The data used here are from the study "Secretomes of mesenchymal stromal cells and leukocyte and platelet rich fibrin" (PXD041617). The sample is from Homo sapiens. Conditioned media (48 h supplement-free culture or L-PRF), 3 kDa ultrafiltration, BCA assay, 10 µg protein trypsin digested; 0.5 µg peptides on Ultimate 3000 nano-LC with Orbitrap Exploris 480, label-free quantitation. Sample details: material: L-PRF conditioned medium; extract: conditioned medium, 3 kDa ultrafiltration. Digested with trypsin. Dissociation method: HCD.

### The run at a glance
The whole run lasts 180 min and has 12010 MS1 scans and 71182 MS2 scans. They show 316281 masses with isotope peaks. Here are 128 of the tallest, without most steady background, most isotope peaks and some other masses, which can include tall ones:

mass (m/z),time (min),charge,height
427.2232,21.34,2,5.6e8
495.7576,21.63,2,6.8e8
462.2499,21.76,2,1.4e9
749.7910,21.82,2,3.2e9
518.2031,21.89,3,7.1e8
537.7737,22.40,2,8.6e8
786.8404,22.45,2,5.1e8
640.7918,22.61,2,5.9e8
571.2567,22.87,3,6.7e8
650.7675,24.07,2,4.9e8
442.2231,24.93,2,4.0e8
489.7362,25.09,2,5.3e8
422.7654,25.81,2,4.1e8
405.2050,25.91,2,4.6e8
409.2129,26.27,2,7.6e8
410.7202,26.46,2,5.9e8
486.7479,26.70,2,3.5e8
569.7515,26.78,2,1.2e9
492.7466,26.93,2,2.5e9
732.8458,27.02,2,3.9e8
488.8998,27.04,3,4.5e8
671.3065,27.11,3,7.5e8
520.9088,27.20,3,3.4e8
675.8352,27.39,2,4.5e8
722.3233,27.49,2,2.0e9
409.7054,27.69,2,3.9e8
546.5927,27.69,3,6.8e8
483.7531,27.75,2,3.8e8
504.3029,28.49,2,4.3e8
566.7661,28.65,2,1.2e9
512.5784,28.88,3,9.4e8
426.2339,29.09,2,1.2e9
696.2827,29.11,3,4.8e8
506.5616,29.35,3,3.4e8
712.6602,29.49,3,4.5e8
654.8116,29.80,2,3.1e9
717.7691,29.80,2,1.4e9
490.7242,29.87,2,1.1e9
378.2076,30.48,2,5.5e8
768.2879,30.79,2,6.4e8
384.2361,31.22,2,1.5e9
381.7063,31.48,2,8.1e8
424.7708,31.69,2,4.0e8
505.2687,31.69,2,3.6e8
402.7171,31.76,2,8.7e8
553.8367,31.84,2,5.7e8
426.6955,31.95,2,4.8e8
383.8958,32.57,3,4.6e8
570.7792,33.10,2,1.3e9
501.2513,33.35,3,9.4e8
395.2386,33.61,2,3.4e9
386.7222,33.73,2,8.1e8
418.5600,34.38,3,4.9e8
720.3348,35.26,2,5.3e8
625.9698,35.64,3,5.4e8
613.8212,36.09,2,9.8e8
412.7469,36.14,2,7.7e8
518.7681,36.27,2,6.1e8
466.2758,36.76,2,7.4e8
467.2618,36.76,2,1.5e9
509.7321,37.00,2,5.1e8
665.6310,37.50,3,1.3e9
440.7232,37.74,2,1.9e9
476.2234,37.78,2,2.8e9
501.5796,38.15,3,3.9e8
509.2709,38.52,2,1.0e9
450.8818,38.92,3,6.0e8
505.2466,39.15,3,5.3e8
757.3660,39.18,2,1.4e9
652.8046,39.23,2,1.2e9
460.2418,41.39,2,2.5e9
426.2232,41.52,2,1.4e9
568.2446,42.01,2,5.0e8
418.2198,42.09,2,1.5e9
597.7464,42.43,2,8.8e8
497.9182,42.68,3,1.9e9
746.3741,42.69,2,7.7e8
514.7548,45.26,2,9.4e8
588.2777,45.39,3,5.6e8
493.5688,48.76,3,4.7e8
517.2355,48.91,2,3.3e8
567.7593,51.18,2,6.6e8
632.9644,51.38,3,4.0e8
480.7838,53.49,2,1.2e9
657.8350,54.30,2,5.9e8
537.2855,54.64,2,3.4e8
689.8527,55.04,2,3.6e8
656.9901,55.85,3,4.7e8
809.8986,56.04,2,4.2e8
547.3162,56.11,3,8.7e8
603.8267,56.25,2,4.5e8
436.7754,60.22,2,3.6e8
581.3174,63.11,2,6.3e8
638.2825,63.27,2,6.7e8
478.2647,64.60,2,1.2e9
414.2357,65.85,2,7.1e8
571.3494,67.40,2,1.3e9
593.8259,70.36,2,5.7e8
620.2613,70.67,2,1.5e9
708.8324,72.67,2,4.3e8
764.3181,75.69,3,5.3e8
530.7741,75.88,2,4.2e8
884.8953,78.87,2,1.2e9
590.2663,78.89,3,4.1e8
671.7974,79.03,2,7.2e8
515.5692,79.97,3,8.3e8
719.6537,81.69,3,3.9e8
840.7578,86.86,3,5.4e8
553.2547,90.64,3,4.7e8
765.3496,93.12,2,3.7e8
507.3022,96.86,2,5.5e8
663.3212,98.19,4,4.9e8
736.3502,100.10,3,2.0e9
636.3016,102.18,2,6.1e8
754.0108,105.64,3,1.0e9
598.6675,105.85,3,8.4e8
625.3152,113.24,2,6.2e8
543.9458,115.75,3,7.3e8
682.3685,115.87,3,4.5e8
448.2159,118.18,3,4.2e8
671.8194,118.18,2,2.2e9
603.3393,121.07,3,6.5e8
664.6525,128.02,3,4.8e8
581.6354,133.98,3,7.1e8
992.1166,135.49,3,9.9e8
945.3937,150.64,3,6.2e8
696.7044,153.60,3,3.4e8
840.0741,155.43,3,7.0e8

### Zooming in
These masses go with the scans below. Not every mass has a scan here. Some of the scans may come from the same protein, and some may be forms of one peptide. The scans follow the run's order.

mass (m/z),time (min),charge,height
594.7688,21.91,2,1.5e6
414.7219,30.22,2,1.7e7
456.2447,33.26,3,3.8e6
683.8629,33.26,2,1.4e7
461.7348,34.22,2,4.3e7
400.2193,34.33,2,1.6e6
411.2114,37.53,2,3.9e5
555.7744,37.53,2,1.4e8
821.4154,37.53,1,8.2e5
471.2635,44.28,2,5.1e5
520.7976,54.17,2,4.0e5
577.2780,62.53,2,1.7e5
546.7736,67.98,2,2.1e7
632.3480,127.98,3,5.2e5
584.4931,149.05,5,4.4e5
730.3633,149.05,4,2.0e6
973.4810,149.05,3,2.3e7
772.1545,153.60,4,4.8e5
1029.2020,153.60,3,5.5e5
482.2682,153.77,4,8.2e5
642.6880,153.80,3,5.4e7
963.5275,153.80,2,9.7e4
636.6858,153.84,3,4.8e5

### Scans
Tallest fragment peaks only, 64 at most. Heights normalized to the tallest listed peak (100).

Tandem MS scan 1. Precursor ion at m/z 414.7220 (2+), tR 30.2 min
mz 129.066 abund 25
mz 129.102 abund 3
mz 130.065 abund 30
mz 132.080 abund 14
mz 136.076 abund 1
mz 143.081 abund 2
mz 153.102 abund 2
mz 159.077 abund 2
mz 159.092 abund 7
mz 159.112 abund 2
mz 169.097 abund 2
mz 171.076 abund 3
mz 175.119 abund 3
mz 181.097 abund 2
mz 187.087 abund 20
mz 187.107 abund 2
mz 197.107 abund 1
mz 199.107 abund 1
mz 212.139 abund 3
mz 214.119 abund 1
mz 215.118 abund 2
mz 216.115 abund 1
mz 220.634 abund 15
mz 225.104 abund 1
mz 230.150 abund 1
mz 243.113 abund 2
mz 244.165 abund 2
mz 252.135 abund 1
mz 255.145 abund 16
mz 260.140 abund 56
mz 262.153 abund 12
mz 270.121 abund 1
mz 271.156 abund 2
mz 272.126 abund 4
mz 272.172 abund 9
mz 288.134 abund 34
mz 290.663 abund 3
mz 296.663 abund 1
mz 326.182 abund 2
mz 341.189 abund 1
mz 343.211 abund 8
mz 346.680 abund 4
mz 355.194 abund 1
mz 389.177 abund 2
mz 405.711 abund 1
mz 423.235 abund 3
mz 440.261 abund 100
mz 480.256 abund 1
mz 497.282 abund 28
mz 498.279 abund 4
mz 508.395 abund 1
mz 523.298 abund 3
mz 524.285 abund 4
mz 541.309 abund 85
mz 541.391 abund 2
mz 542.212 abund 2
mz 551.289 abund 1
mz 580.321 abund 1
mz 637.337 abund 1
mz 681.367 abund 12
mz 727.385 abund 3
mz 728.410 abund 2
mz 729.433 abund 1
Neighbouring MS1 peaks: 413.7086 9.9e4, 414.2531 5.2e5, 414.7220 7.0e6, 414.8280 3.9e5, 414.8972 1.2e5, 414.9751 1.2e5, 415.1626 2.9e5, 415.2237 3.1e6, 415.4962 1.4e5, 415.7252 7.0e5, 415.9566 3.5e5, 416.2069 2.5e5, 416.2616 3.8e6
Peptide: TWTPAPR
Certainty: almost certain
Source protein: Fibronectin (FN1, P02751)
Peak identities: 175.119 (y1 +R), 272.172 (y2 +P), 343.211 (y3 +A), 440.261 (y4 +P), 220.634 (y4++), 541.309 (y5 +T), 271.156 (y5++), 727.385 (y6 +W), 288.134 (b2 +TW), 389.177 (b3 +T), 255.145 (y2-NH3), 326.182 (y3-NH3), 423.235 (y4-NH3), 523.298 (y5-H2O), 524.285 (y5-NH3), 262.153 (y5-H2O++), 355.194 (y6-H2O++), 270.121 (b2-H2O), 260.140 (a2), 169.097 (internal-PA), 181.097 (internal-TP-H2O), 199.107 (internal-TP), 159.092 (imm W)

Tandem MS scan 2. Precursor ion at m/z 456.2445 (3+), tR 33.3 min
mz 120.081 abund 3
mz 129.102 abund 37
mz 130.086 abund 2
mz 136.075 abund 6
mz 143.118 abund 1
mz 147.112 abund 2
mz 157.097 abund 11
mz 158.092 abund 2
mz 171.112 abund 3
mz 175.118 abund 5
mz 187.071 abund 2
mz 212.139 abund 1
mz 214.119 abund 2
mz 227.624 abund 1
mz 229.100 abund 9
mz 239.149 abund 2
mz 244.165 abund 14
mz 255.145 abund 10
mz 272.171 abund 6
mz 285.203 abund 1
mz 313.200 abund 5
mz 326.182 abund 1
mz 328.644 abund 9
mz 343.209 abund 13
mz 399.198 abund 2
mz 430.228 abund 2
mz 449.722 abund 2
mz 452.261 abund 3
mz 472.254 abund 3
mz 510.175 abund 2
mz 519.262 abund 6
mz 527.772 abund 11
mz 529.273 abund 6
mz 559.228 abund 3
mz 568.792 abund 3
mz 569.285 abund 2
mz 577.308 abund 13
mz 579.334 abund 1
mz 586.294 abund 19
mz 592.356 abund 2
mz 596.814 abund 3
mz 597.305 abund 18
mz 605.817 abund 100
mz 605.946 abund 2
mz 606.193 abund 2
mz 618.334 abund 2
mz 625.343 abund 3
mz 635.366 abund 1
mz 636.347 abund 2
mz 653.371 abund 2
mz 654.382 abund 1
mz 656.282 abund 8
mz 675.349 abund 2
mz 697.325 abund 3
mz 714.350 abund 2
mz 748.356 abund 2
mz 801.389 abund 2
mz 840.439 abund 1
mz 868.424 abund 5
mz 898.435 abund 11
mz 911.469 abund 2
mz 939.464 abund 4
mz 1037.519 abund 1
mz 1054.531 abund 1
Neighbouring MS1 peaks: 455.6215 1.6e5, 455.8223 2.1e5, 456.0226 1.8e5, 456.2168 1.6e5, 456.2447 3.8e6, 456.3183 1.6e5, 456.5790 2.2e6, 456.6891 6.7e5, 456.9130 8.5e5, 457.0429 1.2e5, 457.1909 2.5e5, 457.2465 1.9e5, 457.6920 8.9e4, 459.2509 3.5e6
Peptide: (carb)-LGVRPSQGGEAPR
Certainty: highly likely
Source protein: Fibronectin (FN1, P02751)
Peak identities: 175.118 (y1 +R), 272.171 (y2 +P), 343.209 (y3 +A), 472.254 (y4 +E), 529.273 (y5 +G), 586.294 (y6 +G), 714.350 (y7 +Q), 801.389 (y8 +S), 898.435 (y9 +P), 449.722 (y9++), 1054.531 (y10 +R), 527.772 (y10++), 577.308 (y11++ +V), 605.817 (y12++ +G), 157.097 (b1 +(carb)-L), 214.119 (b2 +G), 653.371 (b6), 158.092 (y1-NH3), 255.145 (y2-NH3), 326.182 (y3-NH3), 227.624 (y4-H2O++), 697.325 (y7-NH3), 1037.519 (y10-NH3), 519.262 (y10-NH3++), 568.792 (y11-NH3++), 597.305 (y12-NH3++), 452.261 (b4-NH3), 635.366 (b6-H2O), 636.347 (b6-NH3), 129.102 (a1), 187.071 (internal-GE), 313.200 (internal-GVR)

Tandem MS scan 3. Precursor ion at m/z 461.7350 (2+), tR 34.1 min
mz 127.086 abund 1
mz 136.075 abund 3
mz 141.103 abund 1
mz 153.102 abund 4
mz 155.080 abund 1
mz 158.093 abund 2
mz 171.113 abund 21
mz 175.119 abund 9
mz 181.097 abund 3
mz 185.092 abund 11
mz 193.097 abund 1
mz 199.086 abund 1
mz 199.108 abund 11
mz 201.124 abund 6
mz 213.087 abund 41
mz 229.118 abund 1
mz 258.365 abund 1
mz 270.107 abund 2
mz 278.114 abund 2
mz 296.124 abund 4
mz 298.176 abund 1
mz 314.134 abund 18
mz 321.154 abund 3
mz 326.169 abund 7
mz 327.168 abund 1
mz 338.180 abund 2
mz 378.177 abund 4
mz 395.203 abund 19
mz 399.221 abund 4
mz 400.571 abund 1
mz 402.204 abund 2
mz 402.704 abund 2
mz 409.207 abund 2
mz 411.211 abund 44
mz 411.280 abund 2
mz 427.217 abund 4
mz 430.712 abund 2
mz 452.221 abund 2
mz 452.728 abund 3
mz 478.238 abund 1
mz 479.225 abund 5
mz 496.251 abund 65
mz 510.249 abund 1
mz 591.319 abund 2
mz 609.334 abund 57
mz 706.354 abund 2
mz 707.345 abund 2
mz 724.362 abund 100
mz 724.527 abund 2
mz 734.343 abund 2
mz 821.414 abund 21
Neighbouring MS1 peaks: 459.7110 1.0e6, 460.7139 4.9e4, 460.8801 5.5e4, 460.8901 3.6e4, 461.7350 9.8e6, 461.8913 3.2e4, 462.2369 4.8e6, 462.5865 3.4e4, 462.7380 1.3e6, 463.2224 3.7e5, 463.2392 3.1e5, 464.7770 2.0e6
Peptide: TPDITGYR
Certainty: almost certain
Source protein: Fibronectin (FN1, P02751)
Peak identities: 175.119 (y1 +R), 338.180 (y2 +Y), 395.203 (y3 +G), 496.251 (y4 +T), 609.334 (y5 +I), 724.362 (y6 +D), 821.414 (y7 +P), 411.211 (y7++), 199.108 (b2 +TP), 314.134 (b3 +D), 427.217 (b4 +I), 158.093 (y1-NH3), 321.154 (y2-NH3), 378.177 (y3-NH3), 478.238 (y4-H2O), 479.225 (y4-NH3), 591.319 (y5-H2O), 706.354 (y6-H2O), 402.204 (y7-H2O++), 181.097 (b2-H2O), 296.124 (b3-H2O), 409.207 (b4-H2O), 171.113 (a2), 399.221 (a4), 452.728 (prec-H2O++), 185.092 (internal-PD-CO), 201.124 (internal-DI-CO), 213.087 (internal-PD), 229.118 (internal-DI), 326.169 (internal-PDI), 136.075 (imm Y)

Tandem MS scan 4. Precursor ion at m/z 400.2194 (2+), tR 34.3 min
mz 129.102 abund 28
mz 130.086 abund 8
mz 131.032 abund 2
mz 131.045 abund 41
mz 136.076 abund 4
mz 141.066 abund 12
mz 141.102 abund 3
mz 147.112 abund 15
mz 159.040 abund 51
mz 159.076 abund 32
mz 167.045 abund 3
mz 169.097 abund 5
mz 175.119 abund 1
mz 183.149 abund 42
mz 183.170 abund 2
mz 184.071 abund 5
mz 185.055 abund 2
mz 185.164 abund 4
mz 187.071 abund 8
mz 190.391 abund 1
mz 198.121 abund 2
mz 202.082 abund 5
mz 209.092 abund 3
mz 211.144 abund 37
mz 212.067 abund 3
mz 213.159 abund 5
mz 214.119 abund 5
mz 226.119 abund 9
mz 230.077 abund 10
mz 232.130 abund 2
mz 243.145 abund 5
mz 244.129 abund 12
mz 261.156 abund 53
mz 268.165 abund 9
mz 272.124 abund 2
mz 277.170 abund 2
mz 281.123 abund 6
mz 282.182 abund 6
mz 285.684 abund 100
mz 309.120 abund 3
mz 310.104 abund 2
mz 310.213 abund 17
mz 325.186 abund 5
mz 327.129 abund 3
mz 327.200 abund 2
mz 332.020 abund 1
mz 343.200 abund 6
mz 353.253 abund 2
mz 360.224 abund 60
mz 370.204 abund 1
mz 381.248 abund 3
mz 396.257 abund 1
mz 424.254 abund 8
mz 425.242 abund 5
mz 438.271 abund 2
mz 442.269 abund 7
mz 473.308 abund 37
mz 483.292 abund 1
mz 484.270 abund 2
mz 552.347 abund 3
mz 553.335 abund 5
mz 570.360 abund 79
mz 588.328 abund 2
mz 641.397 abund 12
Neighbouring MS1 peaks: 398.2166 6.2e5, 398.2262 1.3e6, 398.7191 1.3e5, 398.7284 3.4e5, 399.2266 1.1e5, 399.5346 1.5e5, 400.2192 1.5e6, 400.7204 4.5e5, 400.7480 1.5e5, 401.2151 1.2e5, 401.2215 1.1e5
Peptide: (carb)-DAPIVNK
Certainty: highly likely
Source protein: Fibronectin (FN1, P02751)
Peak identities: 147.112 (y1 +K), 261.156 (y2 +N), 360.224 (y3 +V), 473.308 (y4 +I), 570.360 (y5 +P), 285.684 (y5++), 641.397 (y6 +A), 159.040 (b1 +(carb)-D), 230.077 (b2 +A), 327.129 (b3 +P), 129.102 (y1-H2O), 130.086 (y1-NH3), 243.145 (y2-H2O), 244.129 (y2-NH3), 343.200 (y3-NH3), 553.335 (y5-NH3), 277.170 (y5-NH3++), 212.067 (b2-H2O), 309.120 (b3-H2O), 131.045 (a1), 202.082 (a2), 141.102 (internal-AP-CO), 169.097 (internal-AP), 183.149 (internal-PI-CO), 185.164 (internal-IV-CO), 211.144 (internal-PI), 213.159 (internal-IV), 214.119 (internal-VN), 282.182 (internal-API), 310.213 (internal-PIV), 327.200 (internal-IVN), 381.248 (internal-APIV), 424.254 (internal-PIVN)

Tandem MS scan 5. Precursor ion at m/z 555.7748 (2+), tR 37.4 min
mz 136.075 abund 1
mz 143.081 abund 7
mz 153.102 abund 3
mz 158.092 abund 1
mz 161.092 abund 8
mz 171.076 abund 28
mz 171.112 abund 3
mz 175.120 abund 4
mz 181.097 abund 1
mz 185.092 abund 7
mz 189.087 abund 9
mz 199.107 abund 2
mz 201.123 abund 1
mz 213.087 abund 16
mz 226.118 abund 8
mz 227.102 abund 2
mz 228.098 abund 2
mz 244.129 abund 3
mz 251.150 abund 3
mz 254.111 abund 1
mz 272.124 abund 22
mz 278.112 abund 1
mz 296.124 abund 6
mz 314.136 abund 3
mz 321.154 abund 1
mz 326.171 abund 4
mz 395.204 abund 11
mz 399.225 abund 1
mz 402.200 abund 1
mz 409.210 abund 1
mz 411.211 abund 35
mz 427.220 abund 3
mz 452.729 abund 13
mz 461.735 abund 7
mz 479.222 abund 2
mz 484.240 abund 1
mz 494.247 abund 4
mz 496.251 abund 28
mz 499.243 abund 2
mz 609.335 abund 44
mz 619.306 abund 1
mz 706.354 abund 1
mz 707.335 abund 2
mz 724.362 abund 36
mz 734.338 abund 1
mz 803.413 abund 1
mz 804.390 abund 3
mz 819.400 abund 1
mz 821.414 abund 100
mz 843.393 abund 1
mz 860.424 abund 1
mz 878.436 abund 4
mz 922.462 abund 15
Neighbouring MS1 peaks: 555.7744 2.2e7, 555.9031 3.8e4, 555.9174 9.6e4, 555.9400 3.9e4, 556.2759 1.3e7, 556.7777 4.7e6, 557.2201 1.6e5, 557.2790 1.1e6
Compared with scan 3, the neutral mass is about 188.08 Da heavier. The peaks in common include scan 3's y1, y3, y4, y5, y6, y7 and y7++.
Peptide: STTPDITGYR
Certainty: almost certain
Source protein: Fibronectin (FN1, P02751)
Peak identities: 175.120 (y1 +R), 395.204 (y3 +GY), 496.251 (y4 +T), 609.335 (y5 +I), 724.362 (y6 +D), 821.414 (y7 +P), 411.211 (y7++), 922.462 (y8 +T), 461.735 (y8++), 189.087 (b2 +ST), 158.092 (y1-NH3), 321.154 (y2-NH3), 479.222 (y4-NH3), 706.354 (y6-H2O), 707.335 (y6-NH3), 804.390 (y7-NH3), 452.729 (y8-H2O++), 171.076 (b2-H2O), 272.124 (b3-H2O), 161.092 (a2), 171.112 (internal-TP-CO), 181.097 (internal-TP-H2O), 185.092 (internal-PD-CO), 199.107 (internal-TP), 213.087 (internal-PD), 296.124 (internal-TPD-H2O), 314.136 (internal-TPD), 326.171 (internal-PDI), 427.220 (internal-TPDI), 484.240 (internal-PDITG), 136.075 (imm Y)

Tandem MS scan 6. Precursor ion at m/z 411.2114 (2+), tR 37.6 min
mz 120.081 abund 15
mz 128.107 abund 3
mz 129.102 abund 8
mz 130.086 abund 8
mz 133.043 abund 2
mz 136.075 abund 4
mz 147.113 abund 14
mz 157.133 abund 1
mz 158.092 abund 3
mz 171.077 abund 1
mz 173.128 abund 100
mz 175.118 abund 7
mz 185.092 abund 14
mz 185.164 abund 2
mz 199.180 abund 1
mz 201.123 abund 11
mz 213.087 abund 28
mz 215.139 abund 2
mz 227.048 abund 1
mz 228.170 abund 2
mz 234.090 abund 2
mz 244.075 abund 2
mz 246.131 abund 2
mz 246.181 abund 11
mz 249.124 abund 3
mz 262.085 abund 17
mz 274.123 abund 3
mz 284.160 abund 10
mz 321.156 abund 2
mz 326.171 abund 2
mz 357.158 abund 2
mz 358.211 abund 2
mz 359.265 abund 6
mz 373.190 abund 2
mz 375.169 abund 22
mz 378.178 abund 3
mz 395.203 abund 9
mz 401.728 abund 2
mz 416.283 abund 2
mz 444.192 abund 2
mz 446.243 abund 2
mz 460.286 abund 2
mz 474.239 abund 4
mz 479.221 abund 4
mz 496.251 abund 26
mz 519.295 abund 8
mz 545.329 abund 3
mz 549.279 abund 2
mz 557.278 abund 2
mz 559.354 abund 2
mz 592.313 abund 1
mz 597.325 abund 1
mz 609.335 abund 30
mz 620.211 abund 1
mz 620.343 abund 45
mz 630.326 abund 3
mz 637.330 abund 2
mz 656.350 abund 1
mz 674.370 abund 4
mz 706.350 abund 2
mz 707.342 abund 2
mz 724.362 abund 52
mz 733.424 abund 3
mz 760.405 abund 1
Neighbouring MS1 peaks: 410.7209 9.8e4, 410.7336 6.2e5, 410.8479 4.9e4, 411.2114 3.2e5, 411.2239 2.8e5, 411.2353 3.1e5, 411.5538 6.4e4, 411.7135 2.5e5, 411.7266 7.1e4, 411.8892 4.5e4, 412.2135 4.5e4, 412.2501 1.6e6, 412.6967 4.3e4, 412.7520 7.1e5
Compared with scan 3, the neutral mass is about 101.05 Da lighter. The peaks in common include scan 3's y1, y3, y4, y5 and y6. Moved by the same mass: scan 3's b3 to 213.087 (b2 here), b4 to 326.171 (b3 here).
Peptide: PDITGYR
Certainty: almost certain
Source protein: Fibronectin (FN1, P02751)
Peak identities: 175.118 (y1 +R), 395.203 (y3 +GY), 496.251 (y4 +T), 609.335 (y5 +I), 724.362 (y6 +D), 213.087 (b2 +PD), 326.171 (b3 +I), 158.092 (y1-NH3), 321.156 (y2-NH3), 378.178 (y3-NH3), 479.221 (y4-NH3), 592.313 (y5-NH3), 706.350 (y6-H2O), 707.342 (y6-NH3), 185.092 (a2), 136.075 (imm Y)

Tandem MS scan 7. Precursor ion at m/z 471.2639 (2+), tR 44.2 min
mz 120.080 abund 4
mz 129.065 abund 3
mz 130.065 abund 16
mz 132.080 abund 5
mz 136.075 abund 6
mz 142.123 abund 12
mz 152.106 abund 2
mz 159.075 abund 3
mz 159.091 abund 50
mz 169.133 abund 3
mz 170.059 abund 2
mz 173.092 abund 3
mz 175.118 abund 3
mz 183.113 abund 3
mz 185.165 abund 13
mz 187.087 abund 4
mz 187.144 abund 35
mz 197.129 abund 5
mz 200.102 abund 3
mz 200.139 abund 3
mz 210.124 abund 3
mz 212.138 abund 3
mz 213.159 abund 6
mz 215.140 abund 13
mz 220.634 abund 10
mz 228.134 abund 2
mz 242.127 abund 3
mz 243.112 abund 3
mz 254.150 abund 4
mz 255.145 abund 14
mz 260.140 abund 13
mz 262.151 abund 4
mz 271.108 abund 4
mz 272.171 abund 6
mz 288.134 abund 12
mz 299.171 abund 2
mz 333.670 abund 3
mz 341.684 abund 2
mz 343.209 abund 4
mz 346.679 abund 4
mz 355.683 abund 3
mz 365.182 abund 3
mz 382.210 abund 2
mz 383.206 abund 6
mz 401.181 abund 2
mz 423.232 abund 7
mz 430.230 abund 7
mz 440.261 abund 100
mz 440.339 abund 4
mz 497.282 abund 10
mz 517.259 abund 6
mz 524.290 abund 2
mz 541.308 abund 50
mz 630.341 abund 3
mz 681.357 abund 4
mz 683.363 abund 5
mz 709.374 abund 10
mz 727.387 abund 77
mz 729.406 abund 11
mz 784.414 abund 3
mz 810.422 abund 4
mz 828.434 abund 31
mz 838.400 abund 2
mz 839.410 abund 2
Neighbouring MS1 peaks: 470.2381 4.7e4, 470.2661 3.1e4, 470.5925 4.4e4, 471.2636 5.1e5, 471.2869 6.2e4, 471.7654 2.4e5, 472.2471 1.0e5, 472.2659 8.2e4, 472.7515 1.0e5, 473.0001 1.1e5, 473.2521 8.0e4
Against scan 1, this peptide measures about 113.08 Da heavier. Recurring here: that scan's y1, y2, y3, y4, y4++, y5 and y6.
Peptide: ITWTPAPR
Certainty: almost certain
Source protein: Fibronectin (FN1, P02751)
Peak identities: 175.118 (y1 +R), 272.171 (y2 +P), 343.209 (y3 +A), 440.261 (y4 +P), 220.634 (y4++), 541.308 (y5 +T), 727.387 (y6 +W), 828.434 (y7 +T), 215.140 (b2 +IT), 255.145 (y2-NH3), 423.232 (y4-NH3), 262.151 (y5-H2O++), 709.374 (y6-H2O), 355.683 (y6-NH3++), 810.422 (y7-H2O), 197.129 (b2-H2O), 383.206 (b3-H2O), 187.144 (a2), 260.140 (internal-TW-CO), 288.134 (internal-TW), 159.091 (imm W)

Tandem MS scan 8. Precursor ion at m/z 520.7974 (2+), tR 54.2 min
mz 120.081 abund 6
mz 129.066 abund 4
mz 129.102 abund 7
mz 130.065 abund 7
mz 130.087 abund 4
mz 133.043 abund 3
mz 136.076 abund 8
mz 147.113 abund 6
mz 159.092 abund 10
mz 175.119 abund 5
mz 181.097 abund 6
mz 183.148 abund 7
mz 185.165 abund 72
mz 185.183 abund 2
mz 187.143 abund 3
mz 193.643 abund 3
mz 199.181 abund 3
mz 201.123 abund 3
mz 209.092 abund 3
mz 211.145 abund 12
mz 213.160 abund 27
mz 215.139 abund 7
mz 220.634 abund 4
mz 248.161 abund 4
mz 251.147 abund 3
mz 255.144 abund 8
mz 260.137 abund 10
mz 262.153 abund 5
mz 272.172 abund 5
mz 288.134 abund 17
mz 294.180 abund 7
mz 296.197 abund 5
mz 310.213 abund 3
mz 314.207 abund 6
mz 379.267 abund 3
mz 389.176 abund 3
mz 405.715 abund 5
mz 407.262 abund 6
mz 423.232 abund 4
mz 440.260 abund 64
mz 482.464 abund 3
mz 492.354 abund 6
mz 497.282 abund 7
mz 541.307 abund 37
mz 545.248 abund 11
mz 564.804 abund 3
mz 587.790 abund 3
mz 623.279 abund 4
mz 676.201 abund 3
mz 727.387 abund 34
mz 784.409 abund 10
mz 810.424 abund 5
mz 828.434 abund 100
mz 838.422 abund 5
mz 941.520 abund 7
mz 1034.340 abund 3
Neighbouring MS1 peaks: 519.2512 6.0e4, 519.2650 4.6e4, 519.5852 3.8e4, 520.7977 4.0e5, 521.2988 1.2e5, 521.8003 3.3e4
Compared with scan 7, this peptide measures about 99.07 Da heavier. The peaks in common include that scan's y1, y2, y4, y4++, y5, y6 and y7. Moved by the same mass: scan 7's b2 to 314.207 (b3 here).
Peptide: VITWTPAPR
Certainty: almost certain
Source protein: Fibronectin (FN1, P02751)
Peak identities: 175.119 (y1 +R), 272.172 (y2 +P), 440.260 (y4 +PA), 220.634 (y4++), 541.307 (y5 +T), 727.387 (y6 +W), 828.434 (y7 +T), 941.520 (y8 +I), 213.160 (b2 +VI), 314.207 (b3 +T), 255.144 (y2-NH3), 423.232 (y4-NH3), 262.153 (y5-H2O++), 810.424 (y7-H2O), 405.715 (y7-H2O++), 296.197 (b3-H2O), 185.165 (a2), 187.143 (internal-IT-CO), 215.139 (internal-IT), 260.137 (internal-TW-CO), 288.134 (internal-TW), 159.092 (imm W)

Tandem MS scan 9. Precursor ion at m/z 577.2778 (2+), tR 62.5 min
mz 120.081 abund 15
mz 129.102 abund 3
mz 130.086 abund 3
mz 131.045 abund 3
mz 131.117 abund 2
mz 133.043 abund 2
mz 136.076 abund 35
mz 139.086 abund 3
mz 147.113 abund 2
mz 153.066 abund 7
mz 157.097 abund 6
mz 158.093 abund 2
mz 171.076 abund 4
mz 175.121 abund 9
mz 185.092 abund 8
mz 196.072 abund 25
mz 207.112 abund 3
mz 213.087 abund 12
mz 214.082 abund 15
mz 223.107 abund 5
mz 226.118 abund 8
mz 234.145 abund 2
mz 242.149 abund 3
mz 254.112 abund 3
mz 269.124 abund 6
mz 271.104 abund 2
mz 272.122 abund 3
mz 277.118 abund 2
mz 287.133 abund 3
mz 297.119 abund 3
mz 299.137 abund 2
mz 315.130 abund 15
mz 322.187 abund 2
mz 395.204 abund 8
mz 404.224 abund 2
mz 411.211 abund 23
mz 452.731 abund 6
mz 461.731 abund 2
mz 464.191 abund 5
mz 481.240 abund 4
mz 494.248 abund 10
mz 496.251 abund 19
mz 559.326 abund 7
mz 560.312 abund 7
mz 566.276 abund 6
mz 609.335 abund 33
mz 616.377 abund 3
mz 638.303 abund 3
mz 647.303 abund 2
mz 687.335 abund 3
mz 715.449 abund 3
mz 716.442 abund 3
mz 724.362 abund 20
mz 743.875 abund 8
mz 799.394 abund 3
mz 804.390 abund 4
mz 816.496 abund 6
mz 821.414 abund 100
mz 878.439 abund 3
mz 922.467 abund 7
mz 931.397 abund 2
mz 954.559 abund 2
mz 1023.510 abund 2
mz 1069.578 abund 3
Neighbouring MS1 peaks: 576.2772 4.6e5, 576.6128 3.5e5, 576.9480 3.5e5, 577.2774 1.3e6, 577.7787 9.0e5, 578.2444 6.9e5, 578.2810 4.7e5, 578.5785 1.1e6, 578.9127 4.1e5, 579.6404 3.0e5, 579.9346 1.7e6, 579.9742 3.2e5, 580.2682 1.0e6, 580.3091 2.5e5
Compared with scan 5, this peptide measures about 43.01 Da heavier. Recurring here: that scan's y3, y4, y5, y6, y7, y7++, y8 and y8++.
Peptide: (carb)-STTPDITGYR
Certainty: highly likely
Source protein: Fibronectin (FN1, P02751)
Peak identities: 175.121 (y1 +R), 395.204 (y3 +GY), 496.251 (y4 +T), 609.335 (y5 +I), 724.362 (y6 +D), 821.414 (y7 +P), 411.211 (y7++), 922.467 (y8 +T), 461.731 (y8++), 1023.510 (y9 +T), 131.045 (b1 +(carb)-S), 158.093 (y1-NH3), 804.390 (y7-NH3), 452.731 (y8-H2O++), 214.082 (b2-H2O), 315.130 (b3-H2O), 185.092 (internal-PD-CO), 213.087 (internal-PD), 647.303 (internal-PDITGY), 136.076 (imm Y)

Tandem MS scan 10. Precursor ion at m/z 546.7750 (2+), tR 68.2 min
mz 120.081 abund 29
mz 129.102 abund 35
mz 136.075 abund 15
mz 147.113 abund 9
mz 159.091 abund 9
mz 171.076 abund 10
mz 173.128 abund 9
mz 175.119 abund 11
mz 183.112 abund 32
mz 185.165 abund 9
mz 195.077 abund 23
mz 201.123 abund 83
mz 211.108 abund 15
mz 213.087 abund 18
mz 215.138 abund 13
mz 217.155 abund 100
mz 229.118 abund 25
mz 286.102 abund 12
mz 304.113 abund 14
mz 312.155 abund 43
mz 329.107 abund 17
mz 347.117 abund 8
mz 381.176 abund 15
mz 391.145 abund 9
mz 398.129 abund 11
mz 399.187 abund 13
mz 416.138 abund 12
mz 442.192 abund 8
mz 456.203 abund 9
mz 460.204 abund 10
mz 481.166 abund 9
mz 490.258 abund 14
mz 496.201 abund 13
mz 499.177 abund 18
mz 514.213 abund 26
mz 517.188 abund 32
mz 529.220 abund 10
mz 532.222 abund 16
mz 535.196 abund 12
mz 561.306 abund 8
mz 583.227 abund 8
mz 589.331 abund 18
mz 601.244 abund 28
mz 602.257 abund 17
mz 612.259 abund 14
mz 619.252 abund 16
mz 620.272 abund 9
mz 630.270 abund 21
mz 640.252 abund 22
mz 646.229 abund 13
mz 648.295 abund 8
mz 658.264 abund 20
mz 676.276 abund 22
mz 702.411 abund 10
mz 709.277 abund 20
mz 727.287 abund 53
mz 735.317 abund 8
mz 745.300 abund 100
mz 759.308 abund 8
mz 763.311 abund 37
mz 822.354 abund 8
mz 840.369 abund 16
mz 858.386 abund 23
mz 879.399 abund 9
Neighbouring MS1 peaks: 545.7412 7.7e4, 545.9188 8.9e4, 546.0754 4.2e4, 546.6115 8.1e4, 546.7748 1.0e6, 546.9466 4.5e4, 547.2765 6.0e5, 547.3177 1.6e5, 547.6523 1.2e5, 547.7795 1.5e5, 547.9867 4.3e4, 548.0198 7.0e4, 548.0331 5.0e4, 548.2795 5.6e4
Peptide: EVTSDSGSIVV
Certainty: almost certain
Source protein: Fibronectin (FN1, P02751)
Peak identities: 217.155 (y2 +VV), 229.118 (b2 +EV), 532.222 (b5 +TSD), 619.252 (b6 +S), 676.276 (b7 +G), 763.311 (b8 +S), 211.108 (b2-H2O), 312.155 (b3-H2O), 399.187 (b4-H2O), 514.213 (b5-H2O), 601.244 (b6-H2O), 658.264 (b7-H2O), 745.300 (b8-H2O), 858.386 (b9-H2O), 201.123 (a2), 735.317 (a8), 286.102 (internal-TSD-H2O), 304.113 (internal-TSD), 347.117 (internal-SDSG), 391.145 (internal-TSDS)

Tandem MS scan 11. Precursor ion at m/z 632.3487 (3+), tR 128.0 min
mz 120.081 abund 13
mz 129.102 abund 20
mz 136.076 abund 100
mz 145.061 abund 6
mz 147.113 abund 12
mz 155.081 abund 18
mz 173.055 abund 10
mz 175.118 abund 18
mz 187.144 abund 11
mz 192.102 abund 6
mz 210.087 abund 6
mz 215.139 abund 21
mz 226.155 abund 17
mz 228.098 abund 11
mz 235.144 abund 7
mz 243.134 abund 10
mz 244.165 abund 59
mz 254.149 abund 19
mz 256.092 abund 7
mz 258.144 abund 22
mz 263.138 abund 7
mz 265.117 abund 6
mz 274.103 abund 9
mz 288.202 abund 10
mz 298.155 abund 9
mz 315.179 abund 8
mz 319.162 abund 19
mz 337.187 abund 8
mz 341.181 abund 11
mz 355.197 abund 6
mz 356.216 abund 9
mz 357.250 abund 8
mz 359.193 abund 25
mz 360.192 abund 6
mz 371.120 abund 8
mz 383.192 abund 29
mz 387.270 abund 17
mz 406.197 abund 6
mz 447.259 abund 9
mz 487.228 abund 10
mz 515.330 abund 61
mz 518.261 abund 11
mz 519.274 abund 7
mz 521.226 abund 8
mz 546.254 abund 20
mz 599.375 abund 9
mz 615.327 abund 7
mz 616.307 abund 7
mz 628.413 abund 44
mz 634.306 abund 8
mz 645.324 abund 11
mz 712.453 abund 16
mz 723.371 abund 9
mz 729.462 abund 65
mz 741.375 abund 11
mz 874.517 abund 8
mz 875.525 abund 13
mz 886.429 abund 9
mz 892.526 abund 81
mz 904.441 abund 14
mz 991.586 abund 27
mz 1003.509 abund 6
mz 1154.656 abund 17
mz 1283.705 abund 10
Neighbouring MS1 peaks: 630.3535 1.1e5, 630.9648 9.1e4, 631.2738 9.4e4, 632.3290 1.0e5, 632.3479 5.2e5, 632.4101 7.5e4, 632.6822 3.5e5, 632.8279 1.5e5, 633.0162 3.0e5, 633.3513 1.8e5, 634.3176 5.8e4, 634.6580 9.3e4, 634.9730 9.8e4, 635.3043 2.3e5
Peptide: SGLTPGVEYVYTIQVLR
Certainty: almost certain
Source protein: Fibronectin (FN1, P02751)
Peak identities: 175.118 (y1 +R), 288.202 (y2 +L), 387.270 (y3 +V), 515.330 (y4 +Q), 628.413 (y5 +I), 729.462 (y6 +T), 892.526 (y7 +Y), 991.586 (y8 +V), 1154.656 (y9 +Y), 1283.705 (y10 +E), 145.061 (b2 +SG), 258.144 (b3 +L), 359.193 (b4 +T), 741.375 (b8), 904.441 (b9 +Y), 1003.509 (b10 +V), 874.517 (y7-H2O), 341.181 (b4-H2O), 723.371 (b8-H2O), 886.429 (b9-H2O), 155.081 (internal-PG), 187.144 (internal-LT-CO), 215.139 (internal-LT), 235.144 (internal-YV-CO), 254.149 (internal-PGV), 263.138 (internal-YV), 265.117 (internal-YT), 355.197 (internal-TPGV), 383.192 (internal-PGVE), 546.254 (internal-PGVEY), 645.324 (internal-PGVEYV), 136.076 (imm Y)

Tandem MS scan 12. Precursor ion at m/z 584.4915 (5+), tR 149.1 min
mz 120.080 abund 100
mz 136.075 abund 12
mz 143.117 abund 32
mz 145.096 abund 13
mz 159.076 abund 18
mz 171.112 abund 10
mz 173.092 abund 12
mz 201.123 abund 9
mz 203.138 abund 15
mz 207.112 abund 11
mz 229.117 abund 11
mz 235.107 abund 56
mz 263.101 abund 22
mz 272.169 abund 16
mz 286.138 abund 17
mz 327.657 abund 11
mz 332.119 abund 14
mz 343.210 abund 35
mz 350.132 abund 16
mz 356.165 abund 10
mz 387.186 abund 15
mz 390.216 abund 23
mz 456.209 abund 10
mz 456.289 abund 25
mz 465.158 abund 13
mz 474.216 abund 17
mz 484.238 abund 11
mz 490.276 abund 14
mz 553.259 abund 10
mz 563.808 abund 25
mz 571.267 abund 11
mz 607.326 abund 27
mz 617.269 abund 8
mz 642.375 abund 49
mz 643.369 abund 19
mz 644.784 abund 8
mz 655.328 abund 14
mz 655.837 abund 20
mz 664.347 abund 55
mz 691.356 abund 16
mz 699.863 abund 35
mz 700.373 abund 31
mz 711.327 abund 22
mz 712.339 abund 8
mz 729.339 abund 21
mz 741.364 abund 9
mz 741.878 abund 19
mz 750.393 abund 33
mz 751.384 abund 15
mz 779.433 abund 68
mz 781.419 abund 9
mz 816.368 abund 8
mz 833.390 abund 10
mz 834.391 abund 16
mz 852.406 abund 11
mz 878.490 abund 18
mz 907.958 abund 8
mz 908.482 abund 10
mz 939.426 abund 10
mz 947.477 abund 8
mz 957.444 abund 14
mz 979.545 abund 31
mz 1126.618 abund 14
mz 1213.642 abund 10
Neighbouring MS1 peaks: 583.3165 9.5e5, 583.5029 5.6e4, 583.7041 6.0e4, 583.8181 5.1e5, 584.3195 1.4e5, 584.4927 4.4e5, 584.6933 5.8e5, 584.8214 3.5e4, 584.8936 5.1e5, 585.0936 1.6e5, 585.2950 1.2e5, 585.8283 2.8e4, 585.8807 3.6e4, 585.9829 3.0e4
Peptide: TGLDSPTGIDFSDITANSFTVHWIAPR
Certainty: almost certain
Source protein: Fibronectin (FN1, P02751)
Peak identities: 272.169 (y2 +PR), 343.210 (y3 +A), 456.289 (y4 +I), 642.375 (y5 +W), 779.433 (y6 +H), 390.216 (y6++), 878.490 (y7 +V), 979.545 (y8 +T), 490.276 (y8++), 1126.618 (y9 +F), 563.808 (y9++), 1213.642 (y10 +S), 607.326 (y10++), 664.347 (y11++ +N), 699.863 (y12++ +A), 750.393 (y13++ +T), 907.958 (y16++ +SDI), 159.076 (b2 +TG), 387.186 (b4 +LD), 474.216 (b5 +S), 571.267 (b6 +P), 729.339 (b8 +TG), 957.444 (b10 +ID), 655.837 (y11-NH3++), 691.356 (y12-NH3++), 741.878 (y13-NH3++), 456.209 (b5-H2O), 553.259 (b6-H2O), 711.327 (b8-H2O), 939.426 (b10-H2O), 143.117 (internal-GL-CO), 145.096 (internal-TA-CO), 171.112 (internal-GL), 173.092 (internal-TA), 201.123 (internal-TV), 207.112 (internal-FS-CO), 229.117 (internal-LD), 235.107 (internal-FS), 263.101 (internal-DF), 286.138 (internal-GLD), 350.132 (internal-DFS), 465.158 (internal-DFSD), 484.238 (internal-PTGID), 120.080 (imm F)

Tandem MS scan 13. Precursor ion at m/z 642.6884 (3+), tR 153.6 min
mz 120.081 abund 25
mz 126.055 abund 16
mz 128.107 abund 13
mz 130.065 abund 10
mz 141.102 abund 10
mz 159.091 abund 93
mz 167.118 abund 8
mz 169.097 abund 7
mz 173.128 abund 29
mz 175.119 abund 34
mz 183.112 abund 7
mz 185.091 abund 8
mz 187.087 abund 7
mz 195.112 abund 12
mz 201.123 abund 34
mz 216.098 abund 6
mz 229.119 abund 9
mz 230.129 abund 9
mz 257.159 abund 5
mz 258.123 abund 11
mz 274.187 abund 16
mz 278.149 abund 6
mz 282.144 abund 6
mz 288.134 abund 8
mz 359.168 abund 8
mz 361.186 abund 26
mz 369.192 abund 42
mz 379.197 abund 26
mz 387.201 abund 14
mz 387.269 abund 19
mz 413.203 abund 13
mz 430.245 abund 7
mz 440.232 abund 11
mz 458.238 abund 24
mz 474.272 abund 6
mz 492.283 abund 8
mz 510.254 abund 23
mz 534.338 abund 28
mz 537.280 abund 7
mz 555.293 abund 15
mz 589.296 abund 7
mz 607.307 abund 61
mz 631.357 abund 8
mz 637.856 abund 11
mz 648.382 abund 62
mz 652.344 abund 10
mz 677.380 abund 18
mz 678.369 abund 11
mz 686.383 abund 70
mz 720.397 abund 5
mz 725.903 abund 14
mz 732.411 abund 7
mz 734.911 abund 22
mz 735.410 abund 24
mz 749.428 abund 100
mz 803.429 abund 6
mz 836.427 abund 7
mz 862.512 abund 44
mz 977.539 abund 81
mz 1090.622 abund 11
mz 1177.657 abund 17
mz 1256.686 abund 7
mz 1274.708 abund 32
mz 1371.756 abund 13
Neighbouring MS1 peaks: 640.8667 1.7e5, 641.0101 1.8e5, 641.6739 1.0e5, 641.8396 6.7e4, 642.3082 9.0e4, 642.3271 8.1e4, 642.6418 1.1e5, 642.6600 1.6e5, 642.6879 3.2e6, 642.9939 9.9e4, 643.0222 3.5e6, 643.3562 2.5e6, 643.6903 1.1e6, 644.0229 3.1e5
Peptide: VTWAPPPSIDLTNFLVR
Certainty: almost certain
Source protein: Fibronectin (FN1, P02751)
Peak identities: 175.119 (y1 +R), 274.187 (y2 +V), 387.269 (y3 +L), 534.338 (y4 +F), 648.382 (y5 +N), 749.428 (y6 +T), 862.512 (y7 +L), 977.539 (y8 +D), 1090.622 (y9 +I), 1177.657 (y10 +S), 1274.708 (y11 +P), 637.856 (y11++), 1371.756 (y12 +P), 686.383 (y12++), 734.911 (y13++ +P), 201.123 (b2 +VT), 387.201 (b3 +W), 458.238 (b4 +A), 555.293 (b5 +P), 652.344 (b6 +P), 836.427 (b8 +PS), 257.159 (y2-NH3), 631.357 (y5-NH3), 1256.686 (y11-H2O), 677.380 (y12-H2O++), 725.903 (y13-H2O++), 183.112 (b2-H2O), 369.192 (b3-H2O), 440.232 (b4-H2O), 537.280 (b5-H2O), 173.128 (a2), 430.245 (a4), 141.102 (internal-AP-CO), 167.118 (internal-PP-CO), 169.097 (internal-AP), 185.091 (internal-PS), 195.112 (internal-PP), 216.098 (internal-TN), 229.119 (internal-ID), 230.129 (internal-WA-CO), 258.123 (internal-WA), 282.144 (internal-PPS), 288.134 (internal-TW), 359.168 (internal-TWA), 379.197 (internal-PPPS), 413.203 (internal-PSID), 474.272 (internal-NFLV), 492.283 (internal-PPPSI), 510.254 (internal-PPSID), 607.307 (internal-PPPSID), 120.081 (imm F), 159.091 (imm W), 735.410 (y13++ isotope)

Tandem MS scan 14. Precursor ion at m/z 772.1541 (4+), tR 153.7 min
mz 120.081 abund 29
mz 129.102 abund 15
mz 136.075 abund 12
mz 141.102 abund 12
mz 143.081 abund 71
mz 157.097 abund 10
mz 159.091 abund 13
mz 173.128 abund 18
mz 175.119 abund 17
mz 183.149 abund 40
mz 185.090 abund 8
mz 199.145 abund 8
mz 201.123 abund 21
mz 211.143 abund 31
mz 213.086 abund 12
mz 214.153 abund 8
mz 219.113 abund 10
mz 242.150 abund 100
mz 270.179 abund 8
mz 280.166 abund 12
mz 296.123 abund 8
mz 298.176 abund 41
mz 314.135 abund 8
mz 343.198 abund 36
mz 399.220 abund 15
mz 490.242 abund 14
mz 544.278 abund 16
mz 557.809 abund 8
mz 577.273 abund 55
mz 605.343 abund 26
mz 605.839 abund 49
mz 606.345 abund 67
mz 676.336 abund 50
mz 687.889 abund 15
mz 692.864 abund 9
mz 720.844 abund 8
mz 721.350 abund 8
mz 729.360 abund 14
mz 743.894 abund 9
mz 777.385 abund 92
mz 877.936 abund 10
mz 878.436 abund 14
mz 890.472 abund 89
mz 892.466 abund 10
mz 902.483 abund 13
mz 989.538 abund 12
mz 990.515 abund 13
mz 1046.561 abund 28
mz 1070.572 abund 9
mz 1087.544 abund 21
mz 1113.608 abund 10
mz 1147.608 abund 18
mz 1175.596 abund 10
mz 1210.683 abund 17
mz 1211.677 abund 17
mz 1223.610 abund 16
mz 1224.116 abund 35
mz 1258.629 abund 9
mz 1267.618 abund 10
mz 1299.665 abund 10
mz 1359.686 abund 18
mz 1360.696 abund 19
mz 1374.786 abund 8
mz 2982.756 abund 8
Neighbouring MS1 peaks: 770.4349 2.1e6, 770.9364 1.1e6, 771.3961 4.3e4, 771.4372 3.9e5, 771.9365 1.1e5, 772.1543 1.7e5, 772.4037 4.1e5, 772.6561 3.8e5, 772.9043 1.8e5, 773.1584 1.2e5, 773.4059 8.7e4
Peptide: (carb)-VVTPLSPPTNLHLEANPDTGVLTVSWER
Certainty: highly likely
Source protein: Fibronectin (FN1, P02751)
Peak identities: 175.119 (y1 +R), 490.242 (y3 +WE), 577.273 (y4 +S), 676.336 (y5 +V), 777.385 (y6 +T), 890.472 (y7 +L), 989.538 (y8 +V), 1046.561 (y9 +G), 1147.608 (y10 +T), 1359.686 (y12 +PD), 1223.610 (y22++), 143.081 (b1 +(carb)-V), 242.150 (b2 +V), 343.198 (b3 +T), 1258.629 (y23-NH3++), 214.153 (a2), 129.102 (internal-GV-CO), 157.097 (internal-GV), 173.128 (internal-VT-CO), 183.149 (internal-PL-CO), 185.090 (internal-SP), 201.123 (internal-VT), 211.143 (internal-PL), 213.086 (internal-PD), 270.179 (internal-GVL), 280.166 (internal-VTP-H2O), 296.123 (internal-PDT-H2O), 298.176 (internal-VTP), 314.135 (internal-PDT), 399.220 (internal-TPLS), 159.091 (imm W), 1224.116 (y22++ isotope), 1360.696 (y12 isotope)

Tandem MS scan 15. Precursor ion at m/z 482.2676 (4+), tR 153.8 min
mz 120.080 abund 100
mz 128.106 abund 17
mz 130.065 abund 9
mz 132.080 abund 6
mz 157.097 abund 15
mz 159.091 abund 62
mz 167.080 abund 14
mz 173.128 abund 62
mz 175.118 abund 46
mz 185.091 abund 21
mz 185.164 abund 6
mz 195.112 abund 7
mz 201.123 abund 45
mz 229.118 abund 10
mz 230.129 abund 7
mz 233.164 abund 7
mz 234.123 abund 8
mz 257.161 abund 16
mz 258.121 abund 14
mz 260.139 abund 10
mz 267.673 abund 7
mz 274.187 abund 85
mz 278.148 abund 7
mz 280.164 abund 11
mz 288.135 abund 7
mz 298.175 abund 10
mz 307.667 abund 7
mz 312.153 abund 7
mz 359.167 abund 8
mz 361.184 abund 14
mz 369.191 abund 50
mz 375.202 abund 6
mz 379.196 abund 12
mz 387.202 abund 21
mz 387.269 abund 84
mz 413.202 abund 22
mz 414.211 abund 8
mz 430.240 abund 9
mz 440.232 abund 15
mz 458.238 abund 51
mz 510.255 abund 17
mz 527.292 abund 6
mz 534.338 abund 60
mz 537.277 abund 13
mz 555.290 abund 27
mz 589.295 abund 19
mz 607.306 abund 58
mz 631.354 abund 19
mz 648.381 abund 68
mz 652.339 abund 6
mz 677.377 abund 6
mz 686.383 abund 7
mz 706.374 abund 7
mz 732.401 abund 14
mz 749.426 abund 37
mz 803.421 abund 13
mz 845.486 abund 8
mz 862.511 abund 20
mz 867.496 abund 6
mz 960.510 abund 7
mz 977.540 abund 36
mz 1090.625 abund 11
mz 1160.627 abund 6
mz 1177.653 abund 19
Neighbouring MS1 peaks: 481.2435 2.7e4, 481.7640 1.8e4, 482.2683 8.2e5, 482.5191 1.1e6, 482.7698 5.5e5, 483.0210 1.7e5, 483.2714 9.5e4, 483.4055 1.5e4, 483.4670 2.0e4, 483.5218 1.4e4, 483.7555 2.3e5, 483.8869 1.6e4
The same neutral mass as scan 13, at another charge and at about the same time. Shared peaks include that scan's y4, y5, y6, y7, y8, y9, y10 and y12++.
Peptide: VTWAPPPSIDLTNFLVR
Certainty: almost certain
Source protein: Fibronectin (FN1, P02751)
Peak identities: 175.118 (y1 +R), 274.187 (y2 +V), 387.269 (y3 +L), 534.338 (y4 +F), 267.673 (y4++), 648.381 (y5 +N), 749.426 (y6 +T), 862.511 (y7 +L), 977.540 (y8 +D), 1090.625 (y9 +I), 1177.653 (y10 +S), 686.383 (y12++ +PP), 201.123 (b2 +VT), 387.202 (b3 +W), 458.238 (b4 +A), 555.290 (b5 +P), 652.339 (b6 +P), 257.161 (y2-NH3), 631.354 (y5-NH3), 732.401 (y6-NH3), 845.486 (y7-NH3), 960.510 (y8-NH3), 1160.627 (y10-NH3), 677.377 (y12-H2O++), 369.191 (b3-H2O), 440.232 (b4-H2O), 537.277 (b5-H2O), 173.128 (a2), 430.240 (a4), 527.292 (a5), 157.097 (internal-PS-CO), 167.080 (internal-PS-H2O), 185.091 (internal-PS), 195.112 (internal-PP), 229.118 (internal-ID), 230.129 (internal-WA-CO), 258.121 (internal-WA), 260.139 (internal-TW-CO), 280.164 (internal-PSI-H2O), 288.135 (internal-TW), 298.175 (internal-PSI), 375.202 (internal-NFL), 379.196 (internal-PPPS), 413.202 (internal-PSID), 510.255 (internal-PPSID), 607.306 (internal-PPPSID), 120.080 (imm F), 159.091 (imm W)

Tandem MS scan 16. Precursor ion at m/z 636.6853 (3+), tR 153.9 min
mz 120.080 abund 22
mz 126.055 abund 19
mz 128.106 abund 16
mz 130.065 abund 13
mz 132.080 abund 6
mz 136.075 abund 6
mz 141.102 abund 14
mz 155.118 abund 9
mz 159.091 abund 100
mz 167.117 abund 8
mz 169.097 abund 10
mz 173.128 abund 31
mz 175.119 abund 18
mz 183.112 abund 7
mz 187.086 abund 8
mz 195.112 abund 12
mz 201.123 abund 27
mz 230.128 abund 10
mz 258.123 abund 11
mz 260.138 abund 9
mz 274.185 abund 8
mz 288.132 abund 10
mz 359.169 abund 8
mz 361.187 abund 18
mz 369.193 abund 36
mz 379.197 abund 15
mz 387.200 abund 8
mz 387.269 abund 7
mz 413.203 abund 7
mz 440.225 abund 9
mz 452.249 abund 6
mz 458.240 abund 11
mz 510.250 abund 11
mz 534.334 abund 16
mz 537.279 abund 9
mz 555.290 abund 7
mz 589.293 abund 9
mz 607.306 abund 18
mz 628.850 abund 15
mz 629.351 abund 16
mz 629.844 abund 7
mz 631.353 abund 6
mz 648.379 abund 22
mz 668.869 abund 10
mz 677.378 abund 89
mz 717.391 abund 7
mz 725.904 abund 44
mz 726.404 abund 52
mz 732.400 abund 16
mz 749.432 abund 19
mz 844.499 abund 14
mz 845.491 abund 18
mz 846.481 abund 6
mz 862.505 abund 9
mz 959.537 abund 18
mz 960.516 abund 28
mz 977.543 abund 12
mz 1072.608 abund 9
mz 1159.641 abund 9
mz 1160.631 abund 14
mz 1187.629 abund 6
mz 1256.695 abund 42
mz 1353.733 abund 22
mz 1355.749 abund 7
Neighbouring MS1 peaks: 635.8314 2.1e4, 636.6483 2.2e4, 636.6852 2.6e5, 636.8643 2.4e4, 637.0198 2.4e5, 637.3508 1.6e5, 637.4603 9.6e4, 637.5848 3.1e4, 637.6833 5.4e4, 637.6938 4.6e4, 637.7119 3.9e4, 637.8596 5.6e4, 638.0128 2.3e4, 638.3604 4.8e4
Compared with scan 15, this peptide measures about 18.01 Da lighter. Recurring here: that scan's b5, y1, y2, y3, y4, y5, y6 and y7. Shifted by that mass, divided by the ion's charge: scan 15's y8 to 959.537, y9 to 1072.608, y10 to 1159.641, y12++ to 677.378.
Peptide: VTWAPPPSID(-h2o)LTNFLVR
Certainty: more likely than not
Also possible: VTWAPPPS(-h2o)IDLTNFLVR (less likely)
Source protein: Fibronectin (FN1, P02751)
Peak identities under the best match: 175.119 (y1 +R), 274.185 (y2 +V), 387.269 (y3 +L), 534.334 (y4 +F), 648.379 (y5 +N), 749.432 (y6 +T), 862.505 (y7 +L), 959.537 (y8 +D(-h2o)), 1072.608 (y9 +I), 1159.641 (y10 +S), 1256.695 (y11 +P), 628.850 (y11++), 1353.733 (y12 +P), 677.378 (y12++), 725.904 (y13++ +P), 201.123 (b2 +VT), 387.200 (b3 +W), 458.240 (b4 +A), 555.290 (b5 +P), 631.353 (y5-NH3), 732.400 (y6-NH3), 844.499 (y7-H2O), 845.491 (y7-NH3), 668.869 (y12-NH3++), 717.391 (y13-NH3++), 183.112 (b2-H2O), 369.193 (b3-H2O), 440.225 (b4-H2O), 537.279 (b5-H2O), 173.128 (a2), 141.102 (internal-AP-CO), 167.117 (internal-PP-CO), 169.097 (internal-AP), 195.112 (internal-PP), 230.128 (internal-WA-CO), 258.123 (internal-WA), 260.138 (internal-TW-CO), 288.132 (internal-TW), 359.169 (internal-TWA), 379.197 (internal-PPPS), 589.293 (internal-PPPSID(-h2o)), 120.080 (imm F), 159.091 (imm W), 629.351 (y11++ isotope), 726.404 (y13++ isotope)

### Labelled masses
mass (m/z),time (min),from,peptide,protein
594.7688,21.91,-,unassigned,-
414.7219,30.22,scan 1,TWTPAPR,FN1
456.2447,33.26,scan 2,(carb)-LGVRPSQGGEAPR,FN1
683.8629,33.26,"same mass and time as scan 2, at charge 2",(carb)-LGVRPSQGGEAPR,FN1
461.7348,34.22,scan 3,TPDITGYR,FN1
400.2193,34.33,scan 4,(carb)-DAPIVNK,FN1
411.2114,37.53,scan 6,PDITGYR,FN1
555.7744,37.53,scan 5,STTPDITGYR,FN1
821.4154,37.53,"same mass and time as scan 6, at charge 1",PDITGYR,FN1
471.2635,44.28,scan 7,ITWTPAPR,FN1
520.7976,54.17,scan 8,VITWTPAPR,FN1
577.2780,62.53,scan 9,(carb)-STTPDITGYR,FN1
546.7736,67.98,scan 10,EVTSDSGSIVV,FN1
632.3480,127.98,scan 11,SGLTPGVEYVYTIQVLR,FN1
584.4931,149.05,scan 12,TGLDSPTGIDFSDITANSFTVHWIAPR,FN1
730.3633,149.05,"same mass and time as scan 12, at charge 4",TGLDSPTGIDFSDITANSFTVHWIAPR,FN1
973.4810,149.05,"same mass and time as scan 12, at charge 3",TGLDSPTGIDFSDITANSFTVHWIAPR,FN1
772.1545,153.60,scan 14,(carb)-VVTPLSPPTNLHLEANPDTGVLTVSWER,FN1
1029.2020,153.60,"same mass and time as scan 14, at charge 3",(carb)-VVTPLSPPTNLHLEANPDTGVLTVSWER,FN1
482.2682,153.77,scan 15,VTWAPPPSIDLTNFLVR,FN1
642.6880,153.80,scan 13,VTWAPPPSIDLTNFLVR,FN1
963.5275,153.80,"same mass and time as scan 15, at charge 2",VTWAPPPSIDLTNFLVR,FN1
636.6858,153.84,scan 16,VTWAPPPSID(-h2o)LTNFLVR (site uncertain),FN1

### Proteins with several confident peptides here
- Scans 1, 2, 3, 4, 5, 6, 7, 8, 9, 10, 11, 12, 13, 14, 15 and 16: 13 peptides of Fibronectin (FN1, P02751). These scans cover residues 1104-1112, 1117-1157, 1163-1207, 1376-1392 and 1447-1473 of its 2477 residues.